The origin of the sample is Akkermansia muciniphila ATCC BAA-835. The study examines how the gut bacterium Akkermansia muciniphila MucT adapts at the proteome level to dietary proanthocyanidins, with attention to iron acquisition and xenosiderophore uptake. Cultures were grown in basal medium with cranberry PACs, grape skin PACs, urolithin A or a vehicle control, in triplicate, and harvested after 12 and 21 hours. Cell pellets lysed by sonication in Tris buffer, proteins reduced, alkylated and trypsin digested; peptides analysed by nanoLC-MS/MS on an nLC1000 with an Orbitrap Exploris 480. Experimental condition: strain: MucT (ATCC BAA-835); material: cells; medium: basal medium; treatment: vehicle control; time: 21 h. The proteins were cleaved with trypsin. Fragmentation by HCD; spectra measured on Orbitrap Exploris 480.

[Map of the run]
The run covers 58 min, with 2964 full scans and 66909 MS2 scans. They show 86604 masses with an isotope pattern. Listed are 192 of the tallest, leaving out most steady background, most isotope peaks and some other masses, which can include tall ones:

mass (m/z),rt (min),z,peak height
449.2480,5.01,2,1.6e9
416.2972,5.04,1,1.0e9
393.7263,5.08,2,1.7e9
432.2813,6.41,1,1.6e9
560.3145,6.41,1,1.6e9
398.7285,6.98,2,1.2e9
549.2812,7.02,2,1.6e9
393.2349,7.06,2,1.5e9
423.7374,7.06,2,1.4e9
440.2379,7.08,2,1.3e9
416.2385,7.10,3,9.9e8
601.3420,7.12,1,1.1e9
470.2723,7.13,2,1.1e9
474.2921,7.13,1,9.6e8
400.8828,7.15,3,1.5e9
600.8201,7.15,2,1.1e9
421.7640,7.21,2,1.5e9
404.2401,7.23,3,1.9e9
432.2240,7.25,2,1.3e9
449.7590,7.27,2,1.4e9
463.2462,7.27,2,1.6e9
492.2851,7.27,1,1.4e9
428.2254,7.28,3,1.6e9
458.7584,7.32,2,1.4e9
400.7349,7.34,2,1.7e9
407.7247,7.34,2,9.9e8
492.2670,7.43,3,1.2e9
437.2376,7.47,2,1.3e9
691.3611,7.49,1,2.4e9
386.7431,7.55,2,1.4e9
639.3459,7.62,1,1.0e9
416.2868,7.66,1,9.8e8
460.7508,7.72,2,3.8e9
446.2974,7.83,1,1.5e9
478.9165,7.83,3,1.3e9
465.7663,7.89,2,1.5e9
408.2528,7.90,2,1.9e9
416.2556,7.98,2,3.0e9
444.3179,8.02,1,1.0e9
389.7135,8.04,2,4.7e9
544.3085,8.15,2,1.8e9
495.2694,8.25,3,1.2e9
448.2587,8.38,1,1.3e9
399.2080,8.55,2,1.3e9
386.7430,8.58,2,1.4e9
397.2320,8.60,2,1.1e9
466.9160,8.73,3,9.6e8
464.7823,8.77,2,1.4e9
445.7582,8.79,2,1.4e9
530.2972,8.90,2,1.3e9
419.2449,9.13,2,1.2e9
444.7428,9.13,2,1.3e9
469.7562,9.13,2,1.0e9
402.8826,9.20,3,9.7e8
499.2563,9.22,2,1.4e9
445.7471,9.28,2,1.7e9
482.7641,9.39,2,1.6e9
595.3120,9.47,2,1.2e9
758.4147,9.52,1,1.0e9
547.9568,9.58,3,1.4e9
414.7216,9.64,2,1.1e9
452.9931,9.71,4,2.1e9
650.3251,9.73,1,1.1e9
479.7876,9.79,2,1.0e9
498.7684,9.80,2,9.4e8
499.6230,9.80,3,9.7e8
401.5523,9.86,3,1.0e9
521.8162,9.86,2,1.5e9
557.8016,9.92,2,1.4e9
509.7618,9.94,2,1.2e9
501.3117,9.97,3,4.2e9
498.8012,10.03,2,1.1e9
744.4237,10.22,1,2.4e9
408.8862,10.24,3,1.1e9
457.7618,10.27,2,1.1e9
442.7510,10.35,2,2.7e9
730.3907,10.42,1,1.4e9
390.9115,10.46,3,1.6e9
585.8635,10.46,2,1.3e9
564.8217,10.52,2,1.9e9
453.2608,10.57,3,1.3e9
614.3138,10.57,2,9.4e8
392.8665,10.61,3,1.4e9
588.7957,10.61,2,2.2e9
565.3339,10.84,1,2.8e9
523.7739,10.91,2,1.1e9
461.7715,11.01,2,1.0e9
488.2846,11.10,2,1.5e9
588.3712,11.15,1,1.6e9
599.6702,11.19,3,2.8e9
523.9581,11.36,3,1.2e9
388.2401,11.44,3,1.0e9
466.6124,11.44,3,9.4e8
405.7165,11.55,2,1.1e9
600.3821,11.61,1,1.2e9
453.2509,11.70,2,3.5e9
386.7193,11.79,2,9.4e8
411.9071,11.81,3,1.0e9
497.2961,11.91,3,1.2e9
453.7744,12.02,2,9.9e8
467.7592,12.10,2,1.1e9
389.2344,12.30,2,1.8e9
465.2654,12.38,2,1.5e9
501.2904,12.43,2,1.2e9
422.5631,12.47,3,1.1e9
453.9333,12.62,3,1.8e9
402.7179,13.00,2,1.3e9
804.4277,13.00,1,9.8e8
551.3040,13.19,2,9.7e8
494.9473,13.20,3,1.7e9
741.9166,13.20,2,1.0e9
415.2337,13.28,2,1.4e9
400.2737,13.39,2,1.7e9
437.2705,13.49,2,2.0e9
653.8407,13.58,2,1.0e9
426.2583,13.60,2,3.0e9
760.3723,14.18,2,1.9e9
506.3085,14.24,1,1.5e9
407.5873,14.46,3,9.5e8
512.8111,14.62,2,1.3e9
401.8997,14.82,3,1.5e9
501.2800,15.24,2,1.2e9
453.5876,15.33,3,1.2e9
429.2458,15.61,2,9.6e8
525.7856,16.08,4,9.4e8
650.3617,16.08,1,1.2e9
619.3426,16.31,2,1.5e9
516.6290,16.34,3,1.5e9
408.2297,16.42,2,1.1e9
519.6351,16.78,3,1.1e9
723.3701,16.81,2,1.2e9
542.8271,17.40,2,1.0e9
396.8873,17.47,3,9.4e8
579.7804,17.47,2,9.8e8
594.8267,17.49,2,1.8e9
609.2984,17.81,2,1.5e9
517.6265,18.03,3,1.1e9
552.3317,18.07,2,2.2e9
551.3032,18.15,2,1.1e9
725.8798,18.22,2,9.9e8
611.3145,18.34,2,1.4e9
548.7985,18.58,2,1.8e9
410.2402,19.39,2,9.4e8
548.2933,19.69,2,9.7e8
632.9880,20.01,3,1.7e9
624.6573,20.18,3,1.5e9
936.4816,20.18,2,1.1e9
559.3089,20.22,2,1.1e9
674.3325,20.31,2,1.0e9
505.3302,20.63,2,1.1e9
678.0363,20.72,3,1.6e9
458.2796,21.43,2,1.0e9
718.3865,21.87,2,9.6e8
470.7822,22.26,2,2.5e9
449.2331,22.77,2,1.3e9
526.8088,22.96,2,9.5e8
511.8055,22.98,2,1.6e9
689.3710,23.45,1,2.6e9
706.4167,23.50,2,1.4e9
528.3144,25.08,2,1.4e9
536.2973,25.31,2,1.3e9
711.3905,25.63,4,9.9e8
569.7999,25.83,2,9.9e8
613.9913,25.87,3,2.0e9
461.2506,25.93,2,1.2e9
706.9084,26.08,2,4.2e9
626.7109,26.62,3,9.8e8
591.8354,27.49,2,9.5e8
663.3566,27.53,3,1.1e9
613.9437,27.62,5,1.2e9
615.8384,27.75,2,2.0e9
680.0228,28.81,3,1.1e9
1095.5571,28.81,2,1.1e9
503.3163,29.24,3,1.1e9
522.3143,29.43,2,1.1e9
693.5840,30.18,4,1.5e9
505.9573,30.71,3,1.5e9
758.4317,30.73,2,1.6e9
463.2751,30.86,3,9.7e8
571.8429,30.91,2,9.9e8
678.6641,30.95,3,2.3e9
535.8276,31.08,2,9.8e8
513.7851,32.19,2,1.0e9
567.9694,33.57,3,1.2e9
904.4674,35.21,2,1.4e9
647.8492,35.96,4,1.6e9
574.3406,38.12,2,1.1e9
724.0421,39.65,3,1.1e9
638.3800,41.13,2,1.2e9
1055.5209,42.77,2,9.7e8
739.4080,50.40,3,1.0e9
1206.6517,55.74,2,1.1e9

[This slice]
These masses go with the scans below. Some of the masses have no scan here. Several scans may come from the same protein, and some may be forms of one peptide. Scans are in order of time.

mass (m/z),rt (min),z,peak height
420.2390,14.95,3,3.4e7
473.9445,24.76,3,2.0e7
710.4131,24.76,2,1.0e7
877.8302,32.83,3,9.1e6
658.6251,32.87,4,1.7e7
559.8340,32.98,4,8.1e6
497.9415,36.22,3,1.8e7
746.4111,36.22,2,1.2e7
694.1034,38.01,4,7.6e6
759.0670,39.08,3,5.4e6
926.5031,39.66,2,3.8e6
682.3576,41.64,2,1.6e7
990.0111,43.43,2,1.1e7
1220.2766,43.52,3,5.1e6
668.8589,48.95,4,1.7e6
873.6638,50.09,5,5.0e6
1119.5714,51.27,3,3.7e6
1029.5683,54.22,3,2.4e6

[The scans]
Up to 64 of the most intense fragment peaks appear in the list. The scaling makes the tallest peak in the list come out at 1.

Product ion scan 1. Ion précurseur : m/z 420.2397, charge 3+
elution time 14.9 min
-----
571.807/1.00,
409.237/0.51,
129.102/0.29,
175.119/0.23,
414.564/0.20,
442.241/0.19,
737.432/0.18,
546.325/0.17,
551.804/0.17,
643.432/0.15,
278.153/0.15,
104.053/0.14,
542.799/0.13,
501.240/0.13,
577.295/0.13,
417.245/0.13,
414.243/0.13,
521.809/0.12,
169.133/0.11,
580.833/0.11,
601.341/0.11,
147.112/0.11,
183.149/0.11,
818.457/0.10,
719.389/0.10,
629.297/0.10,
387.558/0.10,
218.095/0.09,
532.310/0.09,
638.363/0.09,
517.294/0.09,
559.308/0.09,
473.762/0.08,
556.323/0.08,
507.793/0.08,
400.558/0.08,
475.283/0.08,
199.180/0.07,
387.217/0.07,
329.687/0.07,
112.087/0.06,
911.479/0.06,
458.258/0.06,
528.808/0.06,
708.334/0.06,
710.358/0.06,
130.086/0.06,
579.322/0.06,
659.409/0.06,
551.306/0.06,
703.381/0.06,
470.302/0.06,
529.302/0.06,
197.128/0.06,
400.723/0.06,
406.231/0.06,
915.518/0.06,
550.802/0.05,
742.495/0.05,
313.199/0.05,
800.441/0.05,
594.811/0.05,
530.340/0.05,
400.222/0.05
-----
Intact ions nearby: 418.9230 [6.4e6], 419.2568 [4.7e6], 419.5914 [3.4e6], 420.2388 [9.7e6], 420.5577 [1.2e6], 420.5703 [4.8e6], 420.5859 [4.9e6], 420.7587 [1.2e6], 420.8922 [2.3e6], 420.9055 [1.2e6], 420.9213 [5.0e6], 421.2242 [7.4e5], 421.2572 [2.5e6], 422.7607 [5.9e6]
Matched peaks:
mz,ion
112.087,imm R-NH3
129.102,a2
175.119,y1
313.199,b3
387.217,y9+++
400.222,y3-NH3
400.723,y6-NH3++
409.237,y6++
414.243,a4
414.564,precursor-NH3+++
417.245,y3
442.241,b4
473.762,y7++
542.799,b9++
551.804,y8++
556.323,y4-NH3
571.807,y9-NH3++
703.381,y5-NH3
800.441,y6-NH3
Peptide candidates:
* VGREPFRLER (99%)
Protein: Glycosyl transferase family 9 (Amuc_0755, B2UQ56)

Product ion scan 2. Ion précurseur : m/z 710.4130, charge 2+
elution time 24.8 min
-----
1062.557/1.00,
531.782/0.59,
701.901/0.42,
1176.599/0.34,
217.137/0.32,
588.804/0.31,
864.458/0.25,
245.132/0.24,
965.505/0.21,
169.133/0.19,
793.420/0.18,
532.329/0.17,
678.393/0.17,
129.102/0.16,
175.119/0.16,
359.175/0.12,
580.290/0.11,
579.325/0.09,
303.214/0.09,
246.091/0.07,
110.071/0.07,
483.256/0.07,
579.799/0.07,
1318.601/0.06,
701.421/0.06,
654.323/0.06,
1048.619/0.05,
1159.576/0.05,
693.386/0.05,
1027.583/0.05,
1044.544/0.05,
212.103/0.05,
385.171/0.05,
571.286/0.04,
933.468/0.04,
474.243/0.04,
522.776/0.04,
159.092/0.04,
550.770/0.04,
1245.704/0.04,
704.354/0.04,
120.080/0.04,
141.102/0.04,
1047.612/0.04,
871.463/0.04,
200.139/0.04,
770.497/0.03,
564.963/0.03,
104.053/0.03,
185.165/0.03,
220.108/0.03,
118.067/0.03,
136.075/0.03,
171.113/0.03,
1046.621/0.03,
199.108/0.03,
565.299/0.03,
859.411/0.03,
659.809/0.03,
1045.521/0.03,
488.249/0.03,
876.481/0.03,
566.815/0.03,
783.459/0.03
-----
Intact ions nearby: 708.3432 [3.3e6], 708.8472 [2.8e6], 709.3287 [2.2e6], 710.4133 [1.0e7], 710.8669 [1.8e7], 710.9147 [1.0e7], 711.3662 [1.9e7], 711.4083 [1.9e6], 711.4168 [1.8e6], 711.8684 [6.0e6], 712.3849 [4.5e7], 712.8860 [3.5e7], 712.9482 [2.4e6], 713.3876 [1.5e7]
Matched peaks:
mz,ion
110.071,imm H
175.119,y1
200.139,a2
532.329,y8++
566.815,b9++
701.901,precursor-NH3++
770.497,y6
1046.621,y8-NH3
1245.704,b10
Peptide candidates:
* NLEHRLLQQLR (90%)
Protein: Glycosyl transferase family 8 (Amuc_0939, B2UQN6)
Probable co-eluting peptide: LMNPTADVFEKR/2 at m/z 710.87, with b2 245.132, y2 303.214, b3 359.175, y4 579.325, y5 678.393, y6 793.420, y7 864.458, y8 965.505, y9 1062.557, y10 1176.599

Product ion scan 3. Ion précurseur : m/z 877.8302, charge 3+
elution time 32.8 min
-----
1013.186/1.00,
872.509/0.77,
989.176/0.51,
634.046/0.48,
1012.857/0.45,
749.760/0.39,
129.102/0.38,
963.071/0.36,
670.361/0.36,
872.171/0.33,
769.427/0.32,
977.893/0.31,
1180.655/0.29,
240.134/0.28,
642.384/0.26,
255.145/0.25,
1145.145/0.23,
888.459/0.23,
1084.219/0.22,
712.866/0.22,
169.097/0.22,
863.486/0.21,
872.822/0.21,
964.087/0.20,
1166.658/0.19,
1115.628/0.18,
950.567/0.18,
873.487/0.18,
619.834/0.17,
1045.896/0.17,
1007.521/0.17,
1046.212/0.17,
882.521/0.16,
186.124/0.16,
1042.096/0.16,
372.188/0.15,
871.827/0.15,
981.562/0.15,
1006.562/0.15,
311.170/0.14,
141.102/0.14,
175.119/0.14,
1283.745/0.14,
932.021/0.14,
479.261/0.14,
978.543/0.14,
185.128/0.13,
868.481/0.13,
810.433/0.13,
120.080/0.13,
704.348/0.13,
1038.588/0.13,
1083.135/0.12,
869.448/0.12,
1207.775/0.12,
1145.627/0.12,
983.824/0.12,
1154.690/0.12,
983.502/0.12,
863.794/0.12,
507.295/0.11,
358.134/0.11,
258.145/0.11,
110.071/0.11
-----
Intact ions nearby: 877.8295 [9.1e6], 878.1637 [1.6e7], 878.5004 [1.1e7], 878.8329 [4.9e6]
Matched peaks:
mz,ion
120.080,imm F
175.119,y1
185.128,b2
255.145,y2-NH3
619.834,b11++
670.361,y7
704.348,b13-NH3++
712.866,b13++
769.427,y8
810.433,b15-NH3++
871.827,precursor-H2O+++
872.509,y17++
882.521,y9
888.459,b8
932.021,b17++
950.567,y18++
981.562,b18++
1006.562,y19-NH3++
1038.588,b20++
1042.096,y20-NH3++
1115.628,y21-NH3++
1145.145,b22++
1180.655,b23++
1207.775,y12
Peptide candidates:
* LAAEFAERPPRGEIVLLVGGVNAPR (99%)
Protein: Ribosomal RNA small subunit methyltransferase I (rsmI, B2UPG8)

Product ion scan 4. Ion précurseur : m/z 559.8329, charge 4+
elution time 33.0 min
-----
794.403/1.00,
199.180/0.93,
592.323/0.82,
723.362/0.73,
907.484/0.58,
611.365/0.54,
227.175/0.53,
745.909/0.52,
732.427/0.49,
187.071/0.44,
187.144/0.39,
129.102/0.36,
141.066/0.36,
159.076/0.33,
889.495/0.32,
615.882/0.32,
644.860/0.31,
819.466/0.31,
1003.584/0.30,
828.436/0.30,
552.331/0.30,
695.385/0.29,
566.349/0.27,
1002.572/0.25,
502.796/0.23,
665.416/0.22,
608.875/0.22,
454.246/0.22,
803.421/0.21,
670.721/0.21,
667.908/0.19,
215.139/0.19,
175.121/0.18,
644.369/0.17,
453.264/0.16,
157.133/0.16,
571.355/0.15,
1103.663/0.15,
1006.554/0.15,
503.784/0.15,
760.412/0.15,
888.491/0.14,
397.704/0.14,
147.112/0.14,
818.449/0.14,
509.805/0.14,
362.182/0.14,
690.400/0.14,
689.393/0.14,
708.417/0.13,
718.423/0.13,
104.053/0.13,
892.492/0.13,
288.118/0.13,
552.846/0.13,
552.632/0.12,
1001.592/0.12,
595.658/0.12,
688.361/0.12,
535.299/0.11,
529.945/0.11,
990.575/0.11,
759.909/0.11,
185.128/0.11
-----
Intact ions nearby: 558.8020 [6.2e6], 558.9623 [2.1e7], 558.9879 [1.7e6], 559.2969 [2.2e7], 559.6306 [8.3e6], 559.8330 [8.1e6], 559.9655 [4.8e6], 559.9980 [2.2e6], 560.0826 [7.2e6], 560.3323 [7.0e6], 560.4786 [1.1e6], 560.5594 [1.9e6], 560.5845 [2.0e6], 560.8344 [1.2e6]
Matched peaks:
mz,ion
104.053,imm M
141.066,internal GT-H2O
157.133,internal AL-CO
159.076,internal GT
175.121,y1
185.128,internal AL
199.180,a2
227.175,b2
362.182,y6++
397.704,y7++
454.246,y8++
503.784,y9++
535.299,y4
552.632,y16+++
566.349,b11++
592.323,y5
615.882,b12++
665.416,b13++
670.721,y19+++
708.417,y20+++
723.362,y6
759.909,y15++
760.412,y15++ isotope
794.403,y7
828.436,y16++
892.492,y17++
907.484,y8
1006.554,y9
Peptide candidates:
* ILIIKHGALGDVVLAMGTMKR (99%)
Protein: Glycosyl transferase family 9 (Amuc_0755, B2UQ56)

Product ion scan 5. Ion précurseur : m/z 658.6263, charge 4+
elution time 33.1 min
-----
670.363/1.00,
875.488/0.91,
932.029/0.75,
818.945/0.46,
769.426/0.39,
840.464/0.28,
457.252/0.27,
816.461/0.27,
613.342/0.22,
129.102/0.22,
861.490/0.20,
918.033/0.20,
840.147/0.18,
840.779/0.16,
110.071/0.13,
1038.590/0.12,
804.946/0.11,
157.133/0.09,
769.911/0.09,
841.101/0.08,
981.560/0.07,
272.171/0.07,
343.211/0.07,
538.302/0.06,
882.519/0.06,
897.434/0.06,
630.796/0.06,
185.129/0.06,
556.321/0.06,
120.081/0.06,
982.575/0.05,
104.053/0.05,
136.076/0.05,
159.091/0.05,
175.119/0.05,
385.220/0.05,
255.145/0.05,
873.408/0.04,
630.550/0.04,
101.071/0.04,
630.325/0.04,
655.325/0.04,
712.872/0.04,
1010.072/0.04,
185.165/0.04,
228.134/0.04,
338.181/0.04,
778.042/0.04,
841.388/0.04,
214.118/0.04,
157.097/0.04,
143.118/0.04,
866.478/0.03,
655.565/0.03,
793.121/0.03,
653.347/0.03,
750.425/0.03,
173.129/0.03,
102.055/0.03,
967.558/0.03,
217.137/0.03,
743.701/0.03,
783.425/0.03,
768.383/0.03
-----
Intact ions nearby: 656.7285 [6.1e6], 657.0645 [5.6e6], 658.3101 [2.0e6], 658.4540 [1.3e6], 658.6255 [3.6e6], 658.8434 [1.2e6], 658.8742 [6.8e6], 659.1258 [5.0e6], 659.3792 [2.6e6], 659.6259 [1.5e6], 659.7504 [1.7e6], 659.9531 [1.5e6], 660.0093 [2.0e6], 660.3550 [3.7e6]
The same neutral mass as scan 3, in a different charge state and at about the same time. The peaks in common include that scan's b13++, b17++, b18++, b20++, y1, y7, y8 and y9.
Matched peaks:
mz,ion
102.055,imm E
120.081,imm F
129.102,internal VG-CO
157.097,internal VG
157.133,a2
175.119,y1
185.129,b2
214.118,internal VN
255.145,y2-NH3
272.171,y2
343.211,y3
385.220,y8++
457.252,y4
556.321,y5
613.342,y6
670.363,y7
712.872,b13++
769.426,y8
816.461,y23+++
818.945,b15++
866.478,b16-H2O++
875.488,b16++
882.519,y9
932.029,b17++
981.560,b18++
1010.072,b19++
1038.590,b20++
Peptide candidates:
* LAAEFAERPPRGEIVLLVGGVNAPR (99%)
Protein: Ribosomal RNA small subunit methyltransferase I (rsmI, B2UPG8)

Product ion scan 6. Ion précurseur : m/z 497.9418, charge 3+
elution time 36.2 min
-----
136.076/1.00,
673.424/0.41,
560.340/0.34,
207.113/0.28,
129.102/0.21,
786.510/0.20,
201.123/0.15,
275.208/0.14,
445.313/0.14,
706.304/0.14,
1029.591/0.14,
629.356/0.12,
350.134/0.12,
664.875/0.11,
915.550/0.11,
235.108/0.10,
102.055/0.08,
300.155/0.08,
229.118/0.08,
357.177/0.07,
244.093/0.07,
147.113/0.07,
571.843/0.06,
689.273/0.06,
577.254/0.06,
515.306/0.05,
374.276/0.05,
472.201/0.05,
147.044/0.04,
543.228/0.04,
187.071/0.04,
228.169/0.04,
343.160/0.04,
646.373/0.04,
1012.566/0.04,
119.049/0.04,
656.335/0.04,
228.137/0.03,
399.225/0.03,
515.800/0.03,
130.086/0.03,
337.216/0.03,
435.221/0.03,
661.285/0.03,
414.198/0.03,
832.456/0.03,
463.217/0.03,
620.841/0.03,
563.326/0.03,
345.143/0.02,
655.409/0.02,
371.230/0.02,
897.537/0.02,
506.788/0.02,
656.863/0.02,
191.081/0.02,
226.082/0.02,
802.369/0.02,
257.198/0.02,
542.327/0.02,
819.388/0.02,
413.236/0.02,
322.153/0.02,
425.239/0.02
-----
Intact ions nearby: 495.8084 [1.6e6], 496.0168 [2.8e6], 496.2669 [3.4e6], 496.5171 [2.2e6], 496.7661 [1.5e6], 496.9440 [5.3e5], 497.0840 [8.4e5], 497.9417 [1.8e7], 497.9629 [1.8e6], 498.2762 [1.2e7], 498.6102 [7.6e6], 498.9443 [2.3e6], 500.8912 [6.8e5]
Matched peaks:
mz,ion
102.055,imm E
129.102,y1-H2O
130.086,y1-NH3
136.076,imm Y
147.113,y1
187.071,internal AD
201.123,internal DL-CO
207.113,a2
226.082,internal NE-H2O
228.169,internal VK
229.118,internal DL
235.108,b2
244.093,internal NE
257.198,y2-H2O
275.208,y2
300.155,internal ADL
337.216,y6++
343.160,internal DLN
350.134,b3
357.177,internal LNE
374.276,y3
399.225,internal LDAV
413.236,internal LLDA
414.198,internal ADLN
435.221,a4
445.313,y4
463.217,b4
472.201,internal DLNE
506.788,y9-NH3++
515.306,y9++
542.327,y5-H2O
560.340,y5
563.326,y10-NH3++
571.843,y10++
620.841,y11-NH3++
629.356,y11++
655.409,y6-H2O
664.875,y12++
673.424,y6
689.273,b6-NH3
706.304,b6
786.510,y7
802.369,b7-NH3
819.388,b7
897.537,y8-H2O
915.550,y8
1012.566,y9-NH3
1029.591,y9
Peptide candidates:
* YADLNELLDAVKK (99%)
Protein: Alcohol dehydrogenase zinc-binding domain protein (Amuc_2116, B2UPP7)

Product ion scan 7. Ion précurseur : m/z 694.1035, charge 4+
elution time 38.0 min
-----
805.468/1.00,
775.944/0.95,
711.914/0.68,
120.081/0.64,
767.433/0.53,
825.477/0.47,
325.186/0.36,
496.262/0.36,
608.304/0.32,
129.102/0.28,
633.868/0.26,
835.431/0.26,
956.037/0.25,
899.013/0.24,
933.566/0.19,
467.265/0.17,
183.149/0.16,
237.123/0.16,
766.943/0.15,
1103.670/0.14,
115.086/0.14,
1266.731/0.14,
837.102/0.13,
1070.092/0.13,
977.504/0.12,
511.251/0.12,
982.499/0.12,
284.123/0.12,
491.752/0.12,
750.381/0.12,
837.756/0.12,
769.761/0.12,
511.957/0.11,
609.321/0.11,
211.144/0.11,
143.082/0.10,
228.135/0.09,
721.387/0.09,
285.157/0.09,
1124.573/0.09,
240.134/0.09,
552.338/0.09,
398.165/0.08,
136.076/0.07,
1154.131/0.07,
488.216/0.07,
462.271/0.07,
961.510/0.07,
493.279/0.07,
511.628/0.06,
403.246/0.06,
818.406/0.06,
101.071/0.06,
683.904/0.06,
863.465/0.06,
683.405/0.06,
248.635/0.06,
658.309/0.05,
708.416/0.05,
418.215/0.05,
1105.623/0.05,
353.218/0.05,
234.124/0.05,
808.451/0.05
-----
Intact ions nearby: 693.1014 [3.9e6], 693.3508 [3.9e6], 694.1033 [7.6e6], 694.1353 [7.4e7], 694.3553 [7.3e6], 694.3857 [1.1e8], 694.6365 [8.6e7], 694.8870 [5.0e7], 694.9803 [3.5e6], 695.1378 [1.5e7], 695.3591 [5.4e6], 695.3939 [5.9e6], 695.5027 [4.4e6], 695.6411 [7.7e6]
Matched peaks:
mz,ion
120.081,imm F
136.076,imm Y
237.123,a2
837.102,y22+++
1124.573,y20++
Peptide candidates:
* TYNFTRYADLNELLDAVKKDNGGR (60%)
Protein: Alcohol dehydrogenase zinc-binding domain protein (Amuc_2116, B2UPP7), if the peptide is right

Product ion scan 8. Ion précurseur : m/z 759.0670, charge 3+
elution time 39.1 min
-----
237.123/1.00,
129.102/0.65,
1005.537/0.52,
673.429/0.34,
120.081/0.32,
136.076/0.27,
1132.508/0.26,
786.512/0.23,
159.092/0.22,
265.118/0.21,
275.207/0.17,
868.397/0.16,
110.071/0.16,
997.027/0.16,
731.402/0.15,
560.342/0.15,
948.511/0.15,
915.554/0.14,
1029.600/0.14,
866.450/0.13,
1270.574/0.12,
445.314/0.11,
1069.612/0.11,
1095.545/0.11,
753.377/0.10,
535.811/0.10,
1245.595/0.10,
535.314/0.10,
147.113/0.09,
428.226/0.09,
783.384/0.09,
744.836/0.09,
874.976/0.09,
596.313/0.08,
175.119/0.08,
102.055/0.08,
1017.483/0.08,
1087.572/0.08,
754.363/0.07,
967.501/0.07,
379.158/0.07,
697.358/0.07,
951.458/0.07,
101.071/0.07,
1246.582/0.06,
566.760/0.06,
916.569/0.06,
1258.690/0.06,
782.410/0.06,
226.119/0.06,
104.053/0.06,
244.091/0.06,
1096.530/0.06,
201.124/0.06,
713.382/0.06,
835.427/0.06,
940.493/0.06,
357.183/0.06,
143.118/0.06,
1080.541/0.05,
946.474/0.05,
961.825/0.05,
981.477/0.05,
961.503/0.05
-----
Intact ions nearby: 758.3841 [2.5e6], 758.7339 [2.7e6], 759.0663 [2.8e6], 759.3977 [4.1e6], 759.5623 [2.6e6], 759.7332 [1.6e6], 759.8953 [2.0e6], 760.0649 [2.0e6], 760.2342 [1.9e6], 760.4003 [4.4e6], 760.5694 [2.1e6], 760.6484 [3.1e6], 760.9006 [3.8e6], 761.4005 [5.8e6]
Matched peaks:
mz,ion
102.055,imm E
120.081,imm F
129.102,y1-H2O
136.076,imm Y
147.113,y1
237.123,a2
244.091,internal NE
265.118,b2
275.207,y2
379.158,b3
445.314,y4
560.342,y5
566.760,b9++
673.429,y6
744.836,b12++
783.384,b6
786.512,y7
874.976,y15++
915.554,y8
948.511,y16++
997.027,y17-NH3++
1005.537,y17++
1017.483,b8
1029.600,y9
1132.508,b9
1245.595,b10
Peptide candidates:
* TYNFTRYADLNELLDAVKK isolated at M+1 (99%)
Protein: Alcohol dehydrogenase zinc-binding domain protein (Amuc_2116, B2UPP7)

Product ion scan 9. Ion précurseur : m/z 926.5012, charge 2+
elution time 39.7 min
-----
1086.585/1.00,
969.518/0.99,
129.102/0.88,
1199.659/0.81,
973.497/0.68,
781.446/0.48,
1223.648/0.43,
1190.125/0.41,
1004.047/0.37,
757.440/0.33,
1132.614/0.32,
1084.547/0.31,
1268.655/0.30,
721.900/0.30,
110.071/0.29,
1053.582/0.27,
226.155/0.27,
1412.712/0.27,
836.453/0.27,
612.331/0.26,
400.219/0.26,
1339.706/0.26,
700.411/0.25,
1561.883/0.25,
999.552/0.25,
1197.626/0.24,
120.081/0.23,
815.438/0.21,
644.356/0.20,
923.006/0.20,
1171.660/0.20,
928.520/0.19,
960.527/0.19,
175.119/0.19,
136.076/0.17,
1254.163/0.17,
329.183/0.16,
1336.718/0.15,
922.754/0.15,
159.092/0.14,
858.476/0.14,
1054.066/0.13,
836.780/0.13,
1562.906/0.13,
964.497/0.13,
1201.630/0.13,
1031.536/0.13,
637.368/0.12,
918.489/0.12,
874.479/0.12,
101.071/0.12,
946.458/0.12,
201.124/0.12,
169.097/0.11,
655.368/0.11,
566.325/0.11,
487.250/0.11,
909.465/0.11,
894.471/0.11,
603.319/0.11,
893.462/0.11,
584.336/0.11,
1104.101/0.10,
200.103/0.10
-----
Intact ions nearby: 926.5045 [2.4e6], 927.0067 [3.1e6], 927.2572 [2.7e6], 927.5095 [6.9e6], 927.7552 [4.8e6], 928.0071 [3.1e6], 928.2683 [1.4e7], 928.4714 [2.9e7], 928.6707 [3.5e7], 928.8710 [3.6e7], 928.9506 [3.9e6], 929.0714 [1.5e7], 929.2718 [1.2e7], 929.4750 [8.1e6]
Matched peaks:
mz,ion
101.071,imm Q
175.119,y1
201.124,b2
329.183,b3
400.219,b4
566.325,b6-H2O
584.336,b6
637.368,b7-H2O
644.356,y6
655.368,b7
757.440,y7
969.518,y9
1084.547,y10
1197.626,y11
1268.655,y12
1339.706,y13
Peptide candidates:
* TVQALAALDPDIPVCVAR (99%)
Protein: Ribosomal RNA small subunit methyltransferase I (rsmI, B2UPG8)
Probable co-eluting peptide: SVTRTEALDLIKDGTVSGGMIPKIHSAIDALNAGVR/4 at m/z 927.26, with y7 700.411, y8 815.438, y9 928.520, b9 973.497, y10 999.552, b10 1086.585, b11 1199.659, y12 1223.648, y15 1561.883

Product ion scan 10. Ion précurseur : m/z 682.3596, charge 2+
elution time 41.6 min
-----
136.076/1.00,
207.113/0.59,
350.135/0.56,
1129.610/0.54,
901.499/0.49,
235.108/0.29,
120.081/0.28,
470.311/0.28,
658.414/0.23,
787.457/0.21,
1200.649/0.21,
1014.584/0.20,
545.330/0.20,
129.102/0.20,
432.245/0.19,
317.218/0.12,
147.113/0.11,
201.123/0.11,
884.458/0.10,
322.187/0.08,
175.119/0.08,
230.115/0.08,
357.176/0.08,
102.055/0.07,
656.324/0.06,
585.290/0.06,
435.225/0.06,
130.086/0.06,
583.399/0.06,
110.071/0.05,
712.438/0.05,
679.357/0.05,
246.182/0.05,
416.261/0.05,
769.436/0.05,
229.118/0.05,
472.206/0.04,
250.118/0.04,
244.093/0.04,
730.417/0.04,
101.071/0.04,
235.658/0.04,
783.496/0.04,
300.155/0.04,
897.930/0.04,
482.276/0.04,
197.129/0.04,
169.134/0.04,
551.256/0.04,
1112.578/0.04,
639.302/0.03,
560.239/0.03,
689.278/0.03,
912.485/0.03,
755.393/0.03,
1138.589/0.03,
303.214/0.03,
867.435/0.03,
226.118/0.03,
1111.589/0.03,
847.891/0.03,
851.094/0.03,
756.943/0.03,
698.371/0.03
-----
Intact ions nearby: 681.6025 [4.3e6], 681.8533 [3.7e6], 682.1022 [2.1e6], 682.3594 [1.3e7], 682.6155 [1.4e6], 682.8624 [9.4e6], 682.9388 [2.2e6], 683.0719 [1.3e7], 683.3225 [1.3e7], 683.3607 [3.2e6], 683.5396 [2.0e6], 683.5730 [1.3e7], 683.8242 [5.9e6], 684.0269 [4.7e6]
Compared with scan 6, this peptide measures about 128.10 Da lighter. The peaks in common include scan 6's b2, b3 and y1. Shifted by that mass: that scan's y3 to 246.182 (y2 here), y4 to 317.218 (y3 here), y5 to 432.245 (y4 here), y6 to 545.330 (y5 here), y7 to 658.414 (y6 here).
Matched peaks:
mz,ion
102.055,imm E
129.102,y1-H2O
130.086,y1-NH3
136.076,imm Y
147.113,y1
201.123,internal DL-CO
207.113,a2
229.118,internal DL
235.108,b2
244.093,internal NE
246.182,y2
300.155,internal ADL
317.218,y3
350.135,b3
357.176,internal LNE
432.245,y4
472.206,internal DLNE
545.330,y5
560.239,b5-NH3
658.414,y6
689.278,b6-NH3
787.457,y7
901.499,y8
1014.584,y9
1112.578,y10-NH3
1129.610,y10
1200.649,y11
Peptide candidates:
* YADLNELLDAVK (99%)
Protein: Alcohol dehydrogenase zinc-binding domain protein (Amuc_2116, B2UPP7)

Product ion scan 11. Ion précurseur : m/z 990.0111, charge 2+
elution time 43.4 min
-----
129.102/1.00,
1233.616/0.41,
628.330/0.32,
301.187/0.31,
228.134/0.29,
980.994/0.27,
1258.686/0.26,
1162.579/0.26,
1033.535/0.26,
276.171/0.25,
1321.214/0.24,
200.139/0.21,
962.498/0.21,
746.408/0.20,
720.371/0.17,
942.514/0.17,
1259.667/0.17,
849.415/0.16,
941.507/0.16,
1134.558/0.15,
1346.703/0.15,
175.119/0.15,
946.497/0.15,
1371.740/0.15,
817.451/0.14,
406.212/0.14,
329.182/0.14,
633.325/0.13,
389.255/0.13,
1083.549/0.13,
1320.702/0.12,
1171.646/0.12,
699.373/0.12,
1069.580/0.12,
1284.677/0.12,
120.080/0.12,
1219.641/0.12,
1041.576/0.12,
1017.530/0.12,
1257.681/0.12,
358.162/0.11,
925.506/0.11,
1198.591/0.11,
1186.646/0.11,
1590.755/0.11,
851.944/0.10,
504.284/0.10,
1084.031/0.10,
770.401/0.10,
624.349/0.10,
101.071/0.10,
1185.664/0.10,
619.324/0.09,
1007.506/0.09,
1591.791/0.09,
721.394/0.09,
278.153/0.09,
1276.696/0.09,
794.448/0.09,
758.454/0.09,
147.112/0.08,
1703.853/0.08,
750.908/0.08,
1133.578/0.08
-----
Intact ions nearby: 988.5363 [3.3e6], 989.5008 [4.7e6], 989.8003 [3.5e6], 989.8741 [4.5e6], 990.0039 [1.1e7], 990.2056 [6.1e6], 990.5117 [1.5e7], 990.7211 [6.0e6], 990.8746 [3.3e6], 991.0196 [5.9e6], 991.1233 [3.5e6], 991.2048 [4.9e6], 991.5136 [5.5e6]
Matched peaks:
mz,ion
101.071,imm Q
120.080,imm F
129.102,y1-H2O
147.112,y1
276.171,b2
278.153,y2
358.162,internal LDE
389.255,b3
406.212,y3
504.284,b4
619.324,y5
633.325,b5
720.371,y6
746.408,b6
817.451,b7
849.415,y7
946.497,b8
962.498,y8
1017.530,b9
1033.535,y9
1162.579,y10
1233.616,y11
1346.703,y12
1703.853,y15
Peptide candidates:
* FKLDEIAEALETNVQMK (99%)
Protein: Alcohol dehydrogenase zinc-binding domain protein (Amuc_2116, B2UPP7)

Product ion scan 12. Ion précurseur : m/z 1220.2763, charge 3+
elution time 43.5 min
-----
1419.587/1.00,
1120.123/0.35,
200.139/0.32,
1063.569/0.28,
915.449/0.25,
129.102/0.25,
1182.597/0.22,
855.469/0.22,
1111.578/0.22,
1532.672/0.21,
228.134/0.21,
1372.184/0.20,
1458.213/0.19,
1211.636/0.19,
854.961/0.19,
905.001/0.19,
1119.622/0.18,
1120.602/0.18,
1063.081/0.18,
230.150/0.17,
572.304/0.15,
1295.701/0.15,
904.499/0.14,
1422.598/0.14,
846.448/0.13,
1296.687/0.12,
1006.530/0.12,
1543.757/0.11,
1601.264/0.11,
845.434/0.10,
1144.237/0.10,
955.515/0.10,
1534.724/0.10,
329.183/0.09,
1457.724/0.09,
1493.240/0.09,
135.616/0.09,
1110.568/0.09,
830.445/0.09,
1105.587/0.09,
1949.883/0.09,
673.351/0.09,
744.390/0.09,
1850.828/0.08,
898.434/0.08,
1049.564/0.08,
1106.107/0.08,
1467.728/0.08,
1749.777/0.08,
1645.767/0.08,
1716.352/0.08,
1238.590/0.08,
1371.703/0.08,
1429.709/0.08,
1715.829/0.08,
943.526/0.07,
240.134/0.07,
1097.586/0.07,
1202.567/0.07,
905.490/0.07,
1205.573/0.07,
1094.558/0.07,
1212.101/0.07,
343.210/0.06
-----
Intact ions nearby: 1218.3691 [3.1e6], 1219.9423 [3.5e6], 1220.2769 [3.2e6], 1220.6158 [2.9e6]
Matched peaks:
mz,ion
200.139,a2
228.134,b2
329.183,b3
343.210,y3
572.304,b5
673.351,b6
744.390,b7
845.434,y8
846.448,b17-NH3++
854.961,b17++
855.469,b17++ isotope
898.434,b9-NH3
904.499,b18++
905.001,b18++ isotope
915.449,b9
1006.530,b20++
1063.081,b21++
1094.558,b11-NH3
1111.578,b11
1119.622,b22++
1120.123,b22++ isotope
1182.597,b12
1295.701,b13
1429.709,y28++
1458.213,y29++
1467.728,b15
1716.352,y34++
Peptide candidates:
* NITKDTAGNPVALGDKIVTCIIPCGTCDACLNTPAR (99%)
Protein: Alcohol dehydrogenase zinc-binding domain protein (Amuc_2116, B2UPP7)

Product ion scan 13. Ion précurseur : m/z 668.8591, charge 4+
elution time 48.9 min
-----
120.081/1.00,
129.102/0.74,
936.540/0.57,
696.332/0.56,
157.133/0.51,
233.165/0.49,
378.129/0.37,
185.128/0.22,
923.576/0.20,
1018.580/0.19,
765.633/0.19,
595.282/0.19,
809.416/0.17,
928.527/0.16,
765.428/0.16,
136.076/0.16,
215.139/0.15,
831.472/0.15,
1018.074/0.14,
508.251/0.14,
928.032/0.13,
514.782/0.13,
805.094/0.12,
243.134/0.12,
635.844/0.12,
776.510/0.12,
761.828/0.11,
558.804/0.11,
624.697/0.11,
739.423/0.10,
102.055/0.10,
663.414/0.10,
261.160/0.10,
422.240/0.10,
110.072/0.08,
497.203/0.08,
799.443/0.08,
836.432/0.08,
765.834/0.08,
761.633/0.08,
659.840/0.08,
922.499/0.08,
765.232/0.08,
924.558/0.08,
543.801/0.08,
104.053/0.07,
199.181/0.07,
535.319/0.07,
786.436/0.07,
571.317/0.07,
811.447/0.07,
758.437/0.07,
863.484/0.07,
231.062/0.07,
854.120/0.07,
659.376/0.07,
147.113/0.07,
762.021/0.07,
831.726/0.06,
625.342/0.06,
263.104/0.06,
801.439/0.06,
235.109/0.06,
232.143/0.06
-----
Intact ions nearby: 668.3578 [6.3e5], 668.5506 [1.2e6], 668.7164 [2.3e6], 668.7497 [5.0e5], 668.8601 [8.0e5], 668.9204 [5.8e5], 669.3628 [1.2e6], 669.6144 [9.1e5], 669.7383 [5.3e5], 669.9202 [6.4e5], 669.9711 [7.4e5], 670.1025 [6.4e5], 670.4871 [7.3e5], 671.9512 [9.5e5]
Matched peaks:
mz,ion
120.081,imm F
129.102,y1-H2O
136.076,imm Y
147.113,y1
233.165,a2
261.160,b2
378.129,internal FDD
422.240,y3
535.319,y4
624.697,y16+++
663.414,y5
776.510,y6
831.472,y14++
923.576,y7
928.032,y16-NH3++
928.527,y16-NH3++ isotope
936.540,y16++
1018.074,y17++
1018.580,y17++ isotope
Peptide candidates:
* LFDDFYPLKDNGPNIFIKIFQK (90%)
Protein: DUF5103 domain-containing protein (Amuc_0083, B2ULD9)

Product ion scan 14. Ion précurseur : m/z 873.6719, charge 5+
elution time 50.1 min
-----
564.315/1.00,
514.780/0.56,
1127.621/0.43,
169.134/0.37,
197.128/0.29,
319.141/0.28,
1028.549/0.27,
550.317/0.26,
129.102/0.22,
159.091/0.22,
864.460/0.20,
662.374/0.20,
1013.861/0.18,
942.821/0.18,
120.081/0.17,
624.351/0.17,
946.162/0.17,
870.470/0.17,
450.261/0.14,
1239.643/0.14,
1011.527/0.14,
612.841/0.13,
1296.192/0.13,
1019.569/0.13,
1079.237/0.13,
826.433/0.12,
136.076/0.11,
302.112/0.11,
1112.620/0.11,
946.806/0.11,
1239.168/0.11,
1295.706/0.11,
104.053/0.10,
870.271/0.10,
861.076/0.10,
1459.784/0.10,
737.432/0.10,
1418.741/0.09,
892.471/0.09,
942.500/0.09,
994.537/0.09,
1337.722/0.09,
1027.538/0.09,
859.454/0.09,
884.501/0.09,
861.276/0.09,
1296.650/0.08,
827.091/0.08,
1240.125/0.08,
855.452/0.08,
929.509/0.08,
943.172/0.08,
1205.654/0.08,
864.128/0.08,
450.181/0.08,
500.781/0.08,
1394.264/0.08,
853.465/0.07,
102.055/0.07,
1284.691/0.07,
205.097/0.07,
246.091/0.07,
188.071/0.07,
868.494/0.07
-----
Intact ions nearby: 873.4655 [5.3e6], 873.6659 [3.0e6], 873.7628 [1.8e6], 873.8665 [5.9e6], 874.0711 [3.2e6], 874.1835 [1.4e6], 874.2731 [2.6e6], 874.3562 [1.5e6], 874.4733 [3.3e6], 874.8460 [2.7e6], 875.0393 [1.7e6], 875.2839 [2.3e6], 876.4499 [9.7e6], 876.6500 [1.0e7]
Matched peaks: no assignments
Peptide candidates: no peptide assigned

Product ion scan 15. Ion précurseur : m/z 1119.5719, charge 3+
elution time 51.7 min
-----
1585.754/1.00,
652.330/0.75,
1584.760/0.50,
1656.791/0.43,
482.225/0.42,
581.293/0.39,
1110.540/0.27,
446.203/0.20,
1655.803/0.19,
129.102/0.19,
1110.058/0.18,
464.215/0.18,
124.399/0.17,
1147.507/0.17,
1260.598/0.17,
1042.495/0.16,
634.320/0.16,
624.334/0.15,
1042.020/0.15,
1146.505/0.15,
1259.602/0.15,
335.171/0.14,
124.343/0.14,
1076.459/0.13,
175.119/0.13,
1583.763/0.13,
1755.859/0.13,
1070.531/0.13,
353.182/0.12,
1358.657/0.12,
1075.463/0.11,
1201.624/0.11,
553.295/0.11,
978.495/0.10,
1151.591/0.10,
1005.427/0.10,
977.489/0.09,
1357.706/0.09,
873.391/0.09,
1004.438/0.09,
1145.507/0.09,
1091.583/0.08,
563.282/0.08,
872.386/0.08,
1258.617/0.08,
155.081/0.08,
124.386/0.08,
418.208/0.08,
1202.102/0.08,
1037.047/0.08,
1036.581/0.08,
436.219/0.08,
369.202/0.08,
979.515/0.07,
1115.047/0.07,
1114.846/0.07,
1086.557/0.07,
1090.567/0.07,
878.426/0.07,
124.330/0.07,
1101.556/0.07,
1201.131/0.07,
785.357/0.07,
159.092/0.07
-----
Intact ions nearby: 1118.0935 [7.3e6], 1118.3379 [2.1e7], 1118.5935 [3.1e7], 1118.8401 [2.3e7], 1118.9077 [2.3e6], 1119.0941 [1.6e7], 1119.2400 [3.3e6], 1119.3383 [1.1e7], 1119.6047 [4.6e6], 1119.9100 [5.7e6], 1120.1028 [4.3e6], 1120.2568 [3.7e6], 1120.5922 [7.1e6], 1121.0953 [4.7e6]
Matched peaks:
mz,ion
129.102,y1-H2O
978.495,b18-NH3++
1070.531,y20++
1201.131,b22-H2O++
1201.624,b22-NH3++
Peptide candidates:
* YADLNELLDAVKKDNGGRLADFVFQCTGVGK (60%)
Protein: Alcohol dehydrogenase zinc-binding domain protein (Amuc_2116, B2UPP7), if the peptide is right

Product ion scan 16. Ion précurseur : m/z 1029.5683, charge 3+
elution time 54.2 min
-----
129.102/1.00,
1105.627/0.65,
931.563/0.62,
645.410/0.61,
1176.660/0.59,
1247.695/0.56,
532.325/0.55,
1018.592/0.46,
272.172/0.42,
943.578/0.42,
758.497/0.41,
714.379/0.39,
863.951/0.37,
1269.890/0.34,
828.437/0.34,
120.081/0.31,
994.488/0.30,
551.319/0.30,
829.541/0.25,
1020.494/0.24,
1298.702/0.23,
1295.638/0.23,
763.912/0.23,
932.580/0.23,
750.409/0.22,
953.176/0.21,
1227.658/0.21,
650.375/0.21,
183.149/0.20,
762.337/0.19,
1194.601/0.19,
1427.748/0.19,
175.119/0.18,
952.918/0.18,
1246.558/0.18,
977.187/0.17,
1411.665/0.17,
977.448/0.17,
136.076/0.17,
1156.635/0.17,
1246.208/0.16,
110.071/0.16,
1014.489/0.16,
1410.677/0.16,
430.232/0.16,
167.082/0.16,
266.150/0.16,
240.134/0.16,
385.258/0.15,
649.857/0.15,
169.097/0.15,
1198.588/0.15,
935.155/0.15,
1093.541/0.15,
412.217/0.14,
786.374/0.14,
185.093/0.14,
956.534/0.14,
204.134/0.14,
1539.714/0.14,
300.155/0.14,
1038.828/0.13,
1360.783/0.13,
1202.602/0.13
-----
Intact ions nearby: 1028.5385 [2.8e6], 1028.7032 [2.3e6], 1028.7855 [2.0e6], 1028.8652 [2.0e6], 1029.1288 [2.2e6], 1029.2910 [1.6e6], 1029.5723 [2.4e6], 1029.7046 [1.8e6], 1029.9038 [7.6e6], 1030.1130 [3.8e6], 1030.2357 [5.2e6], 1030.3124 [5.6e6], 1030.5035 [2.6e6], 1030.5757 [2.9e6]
Matched peaks:
mz,ion
120.081,imm F
129.102,a2
167.082,internal SP-H2O
185.093,internal SP
204.134,y2
300.155,internal AEV
412.217,b5-H2O
430.232,b5
551.319,y5
649.857,b14++
714.379,b15++
763.912,b16++
828.437,b17++
863.951,b18++
931.563,y9
1018.592,y10
1105.627,y11
1156.635,b12
1176.660,y12
1227.658,b13
1247.695,y13
1298.702,b14
1360.783,y14
1427.748,b15
Peptide candidates:
* GVSSVVIGTRAEAAEVEAIAASSPLAVSFLGK (99%)
Protein: Glycosyl transferase family 9 (Amuc_0755, B2UQ56)

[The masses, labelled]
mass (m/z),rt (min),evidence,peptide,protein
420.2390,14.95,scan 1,VGREPFRLER,Glycosyl transferase family 9 (B2UQ56)
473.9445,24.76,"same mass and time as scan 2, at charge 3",NLEHRLLQQLR,Glycosyl transferase family 8 (B2UQN6)
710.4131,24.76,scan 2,NLEHRLLQQLR,Glycosyl transferase family 8 (B2UQN6)
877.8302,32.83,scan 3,LAAEFAERPPRGEIVLLVGGVNAPR,rsmI
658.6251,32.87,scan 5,LAAEFAERPPRGEIVLLVGGVNAPR,rsmI
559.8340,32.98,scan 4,ILIIKHGALGDVVLAMGTMKR,Glycosyl transferase family 9 (B2UQ56)
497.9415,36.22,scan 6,YADLNELLDAVKK,Alcohol dehydrogenase zinc-binding domain protein (B2UPP7)
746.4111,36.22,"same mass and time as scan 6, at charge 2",YADLNELLDAVKK,Alcohol dehydrogenase zinc-binding domain protein (B2UPP7)
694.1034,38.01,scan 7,TYNFTRYADLNELLDAVKKDNGGR (uncertain),"Alcohol dehydrogenase zinc-binding domain protein (B2UPP7), if the peptide is right"
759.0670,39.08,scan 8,TYNFTRYADLNELLDAVKK isolated at M+1,Alcohol dehydrogenase zinc-binding domain protein (B2UPP7)
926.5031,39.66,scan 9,TVQALAALDPDIPVCVAR,rsmI
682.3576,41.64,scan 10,YADLNELLDAVK,Alcohol dehydrogenase zinc-binding domain protein (B2UPP7)
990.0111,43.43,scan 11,FKLDEIAEALETNVQMK,Alcohol dehydrogenase zinc-binding domain protein (B2UPP7)
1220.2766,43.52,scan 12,NITKDTAGNPVALGDKIVTCIIPCGTCDACLNTPAR,Alcohol dehydrogenase zinc-binding domain protein (B2UPP7)
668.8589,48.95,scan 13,LFDDFYPLKDNGPNIFIKIFQK,DUF5103 domain-containing protein (B2ULD9)
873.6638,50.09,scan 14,unlabelled,-
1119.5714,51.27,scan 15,YADLNELLDAVKKDNGGRLADFVFQCTGVGK (uncertain),"Alcohol dehydrogenase zinc-binding domain protein (B2UPP7), if the peptide is right"
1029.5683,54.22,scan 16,GVSSVVIGTRAEAAEVEAIAASSPLAVSFLGK,Glycosyl transferase family 9 (B2UQ56)

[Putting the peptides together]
- Scans 1, 4 and 16: 3 peptides of Glycosyl transferase family 9 (Amuc_0755, B2UQ56). These scans cover residues 6-26, 135-144 and 198-229 of its 324 residues.
- Scans 3, 5 and 9: 2 peptides of Ribosomal RNA small subunit methyltransferase I (rsmI, B2UPG8). These scans cover residues 172-189 and 206-230 of its 233 residues.
- Scans 6, 8, 10, 11 and 12: 5 peptides of Alcohol dehydrogenase zinc-binding domain protein (Amuc_2116, B2UPP7). These scans cover residues 74-109, 229-247 and 343-359 of its 373 residues. Scans 7 and 15 may belong here too.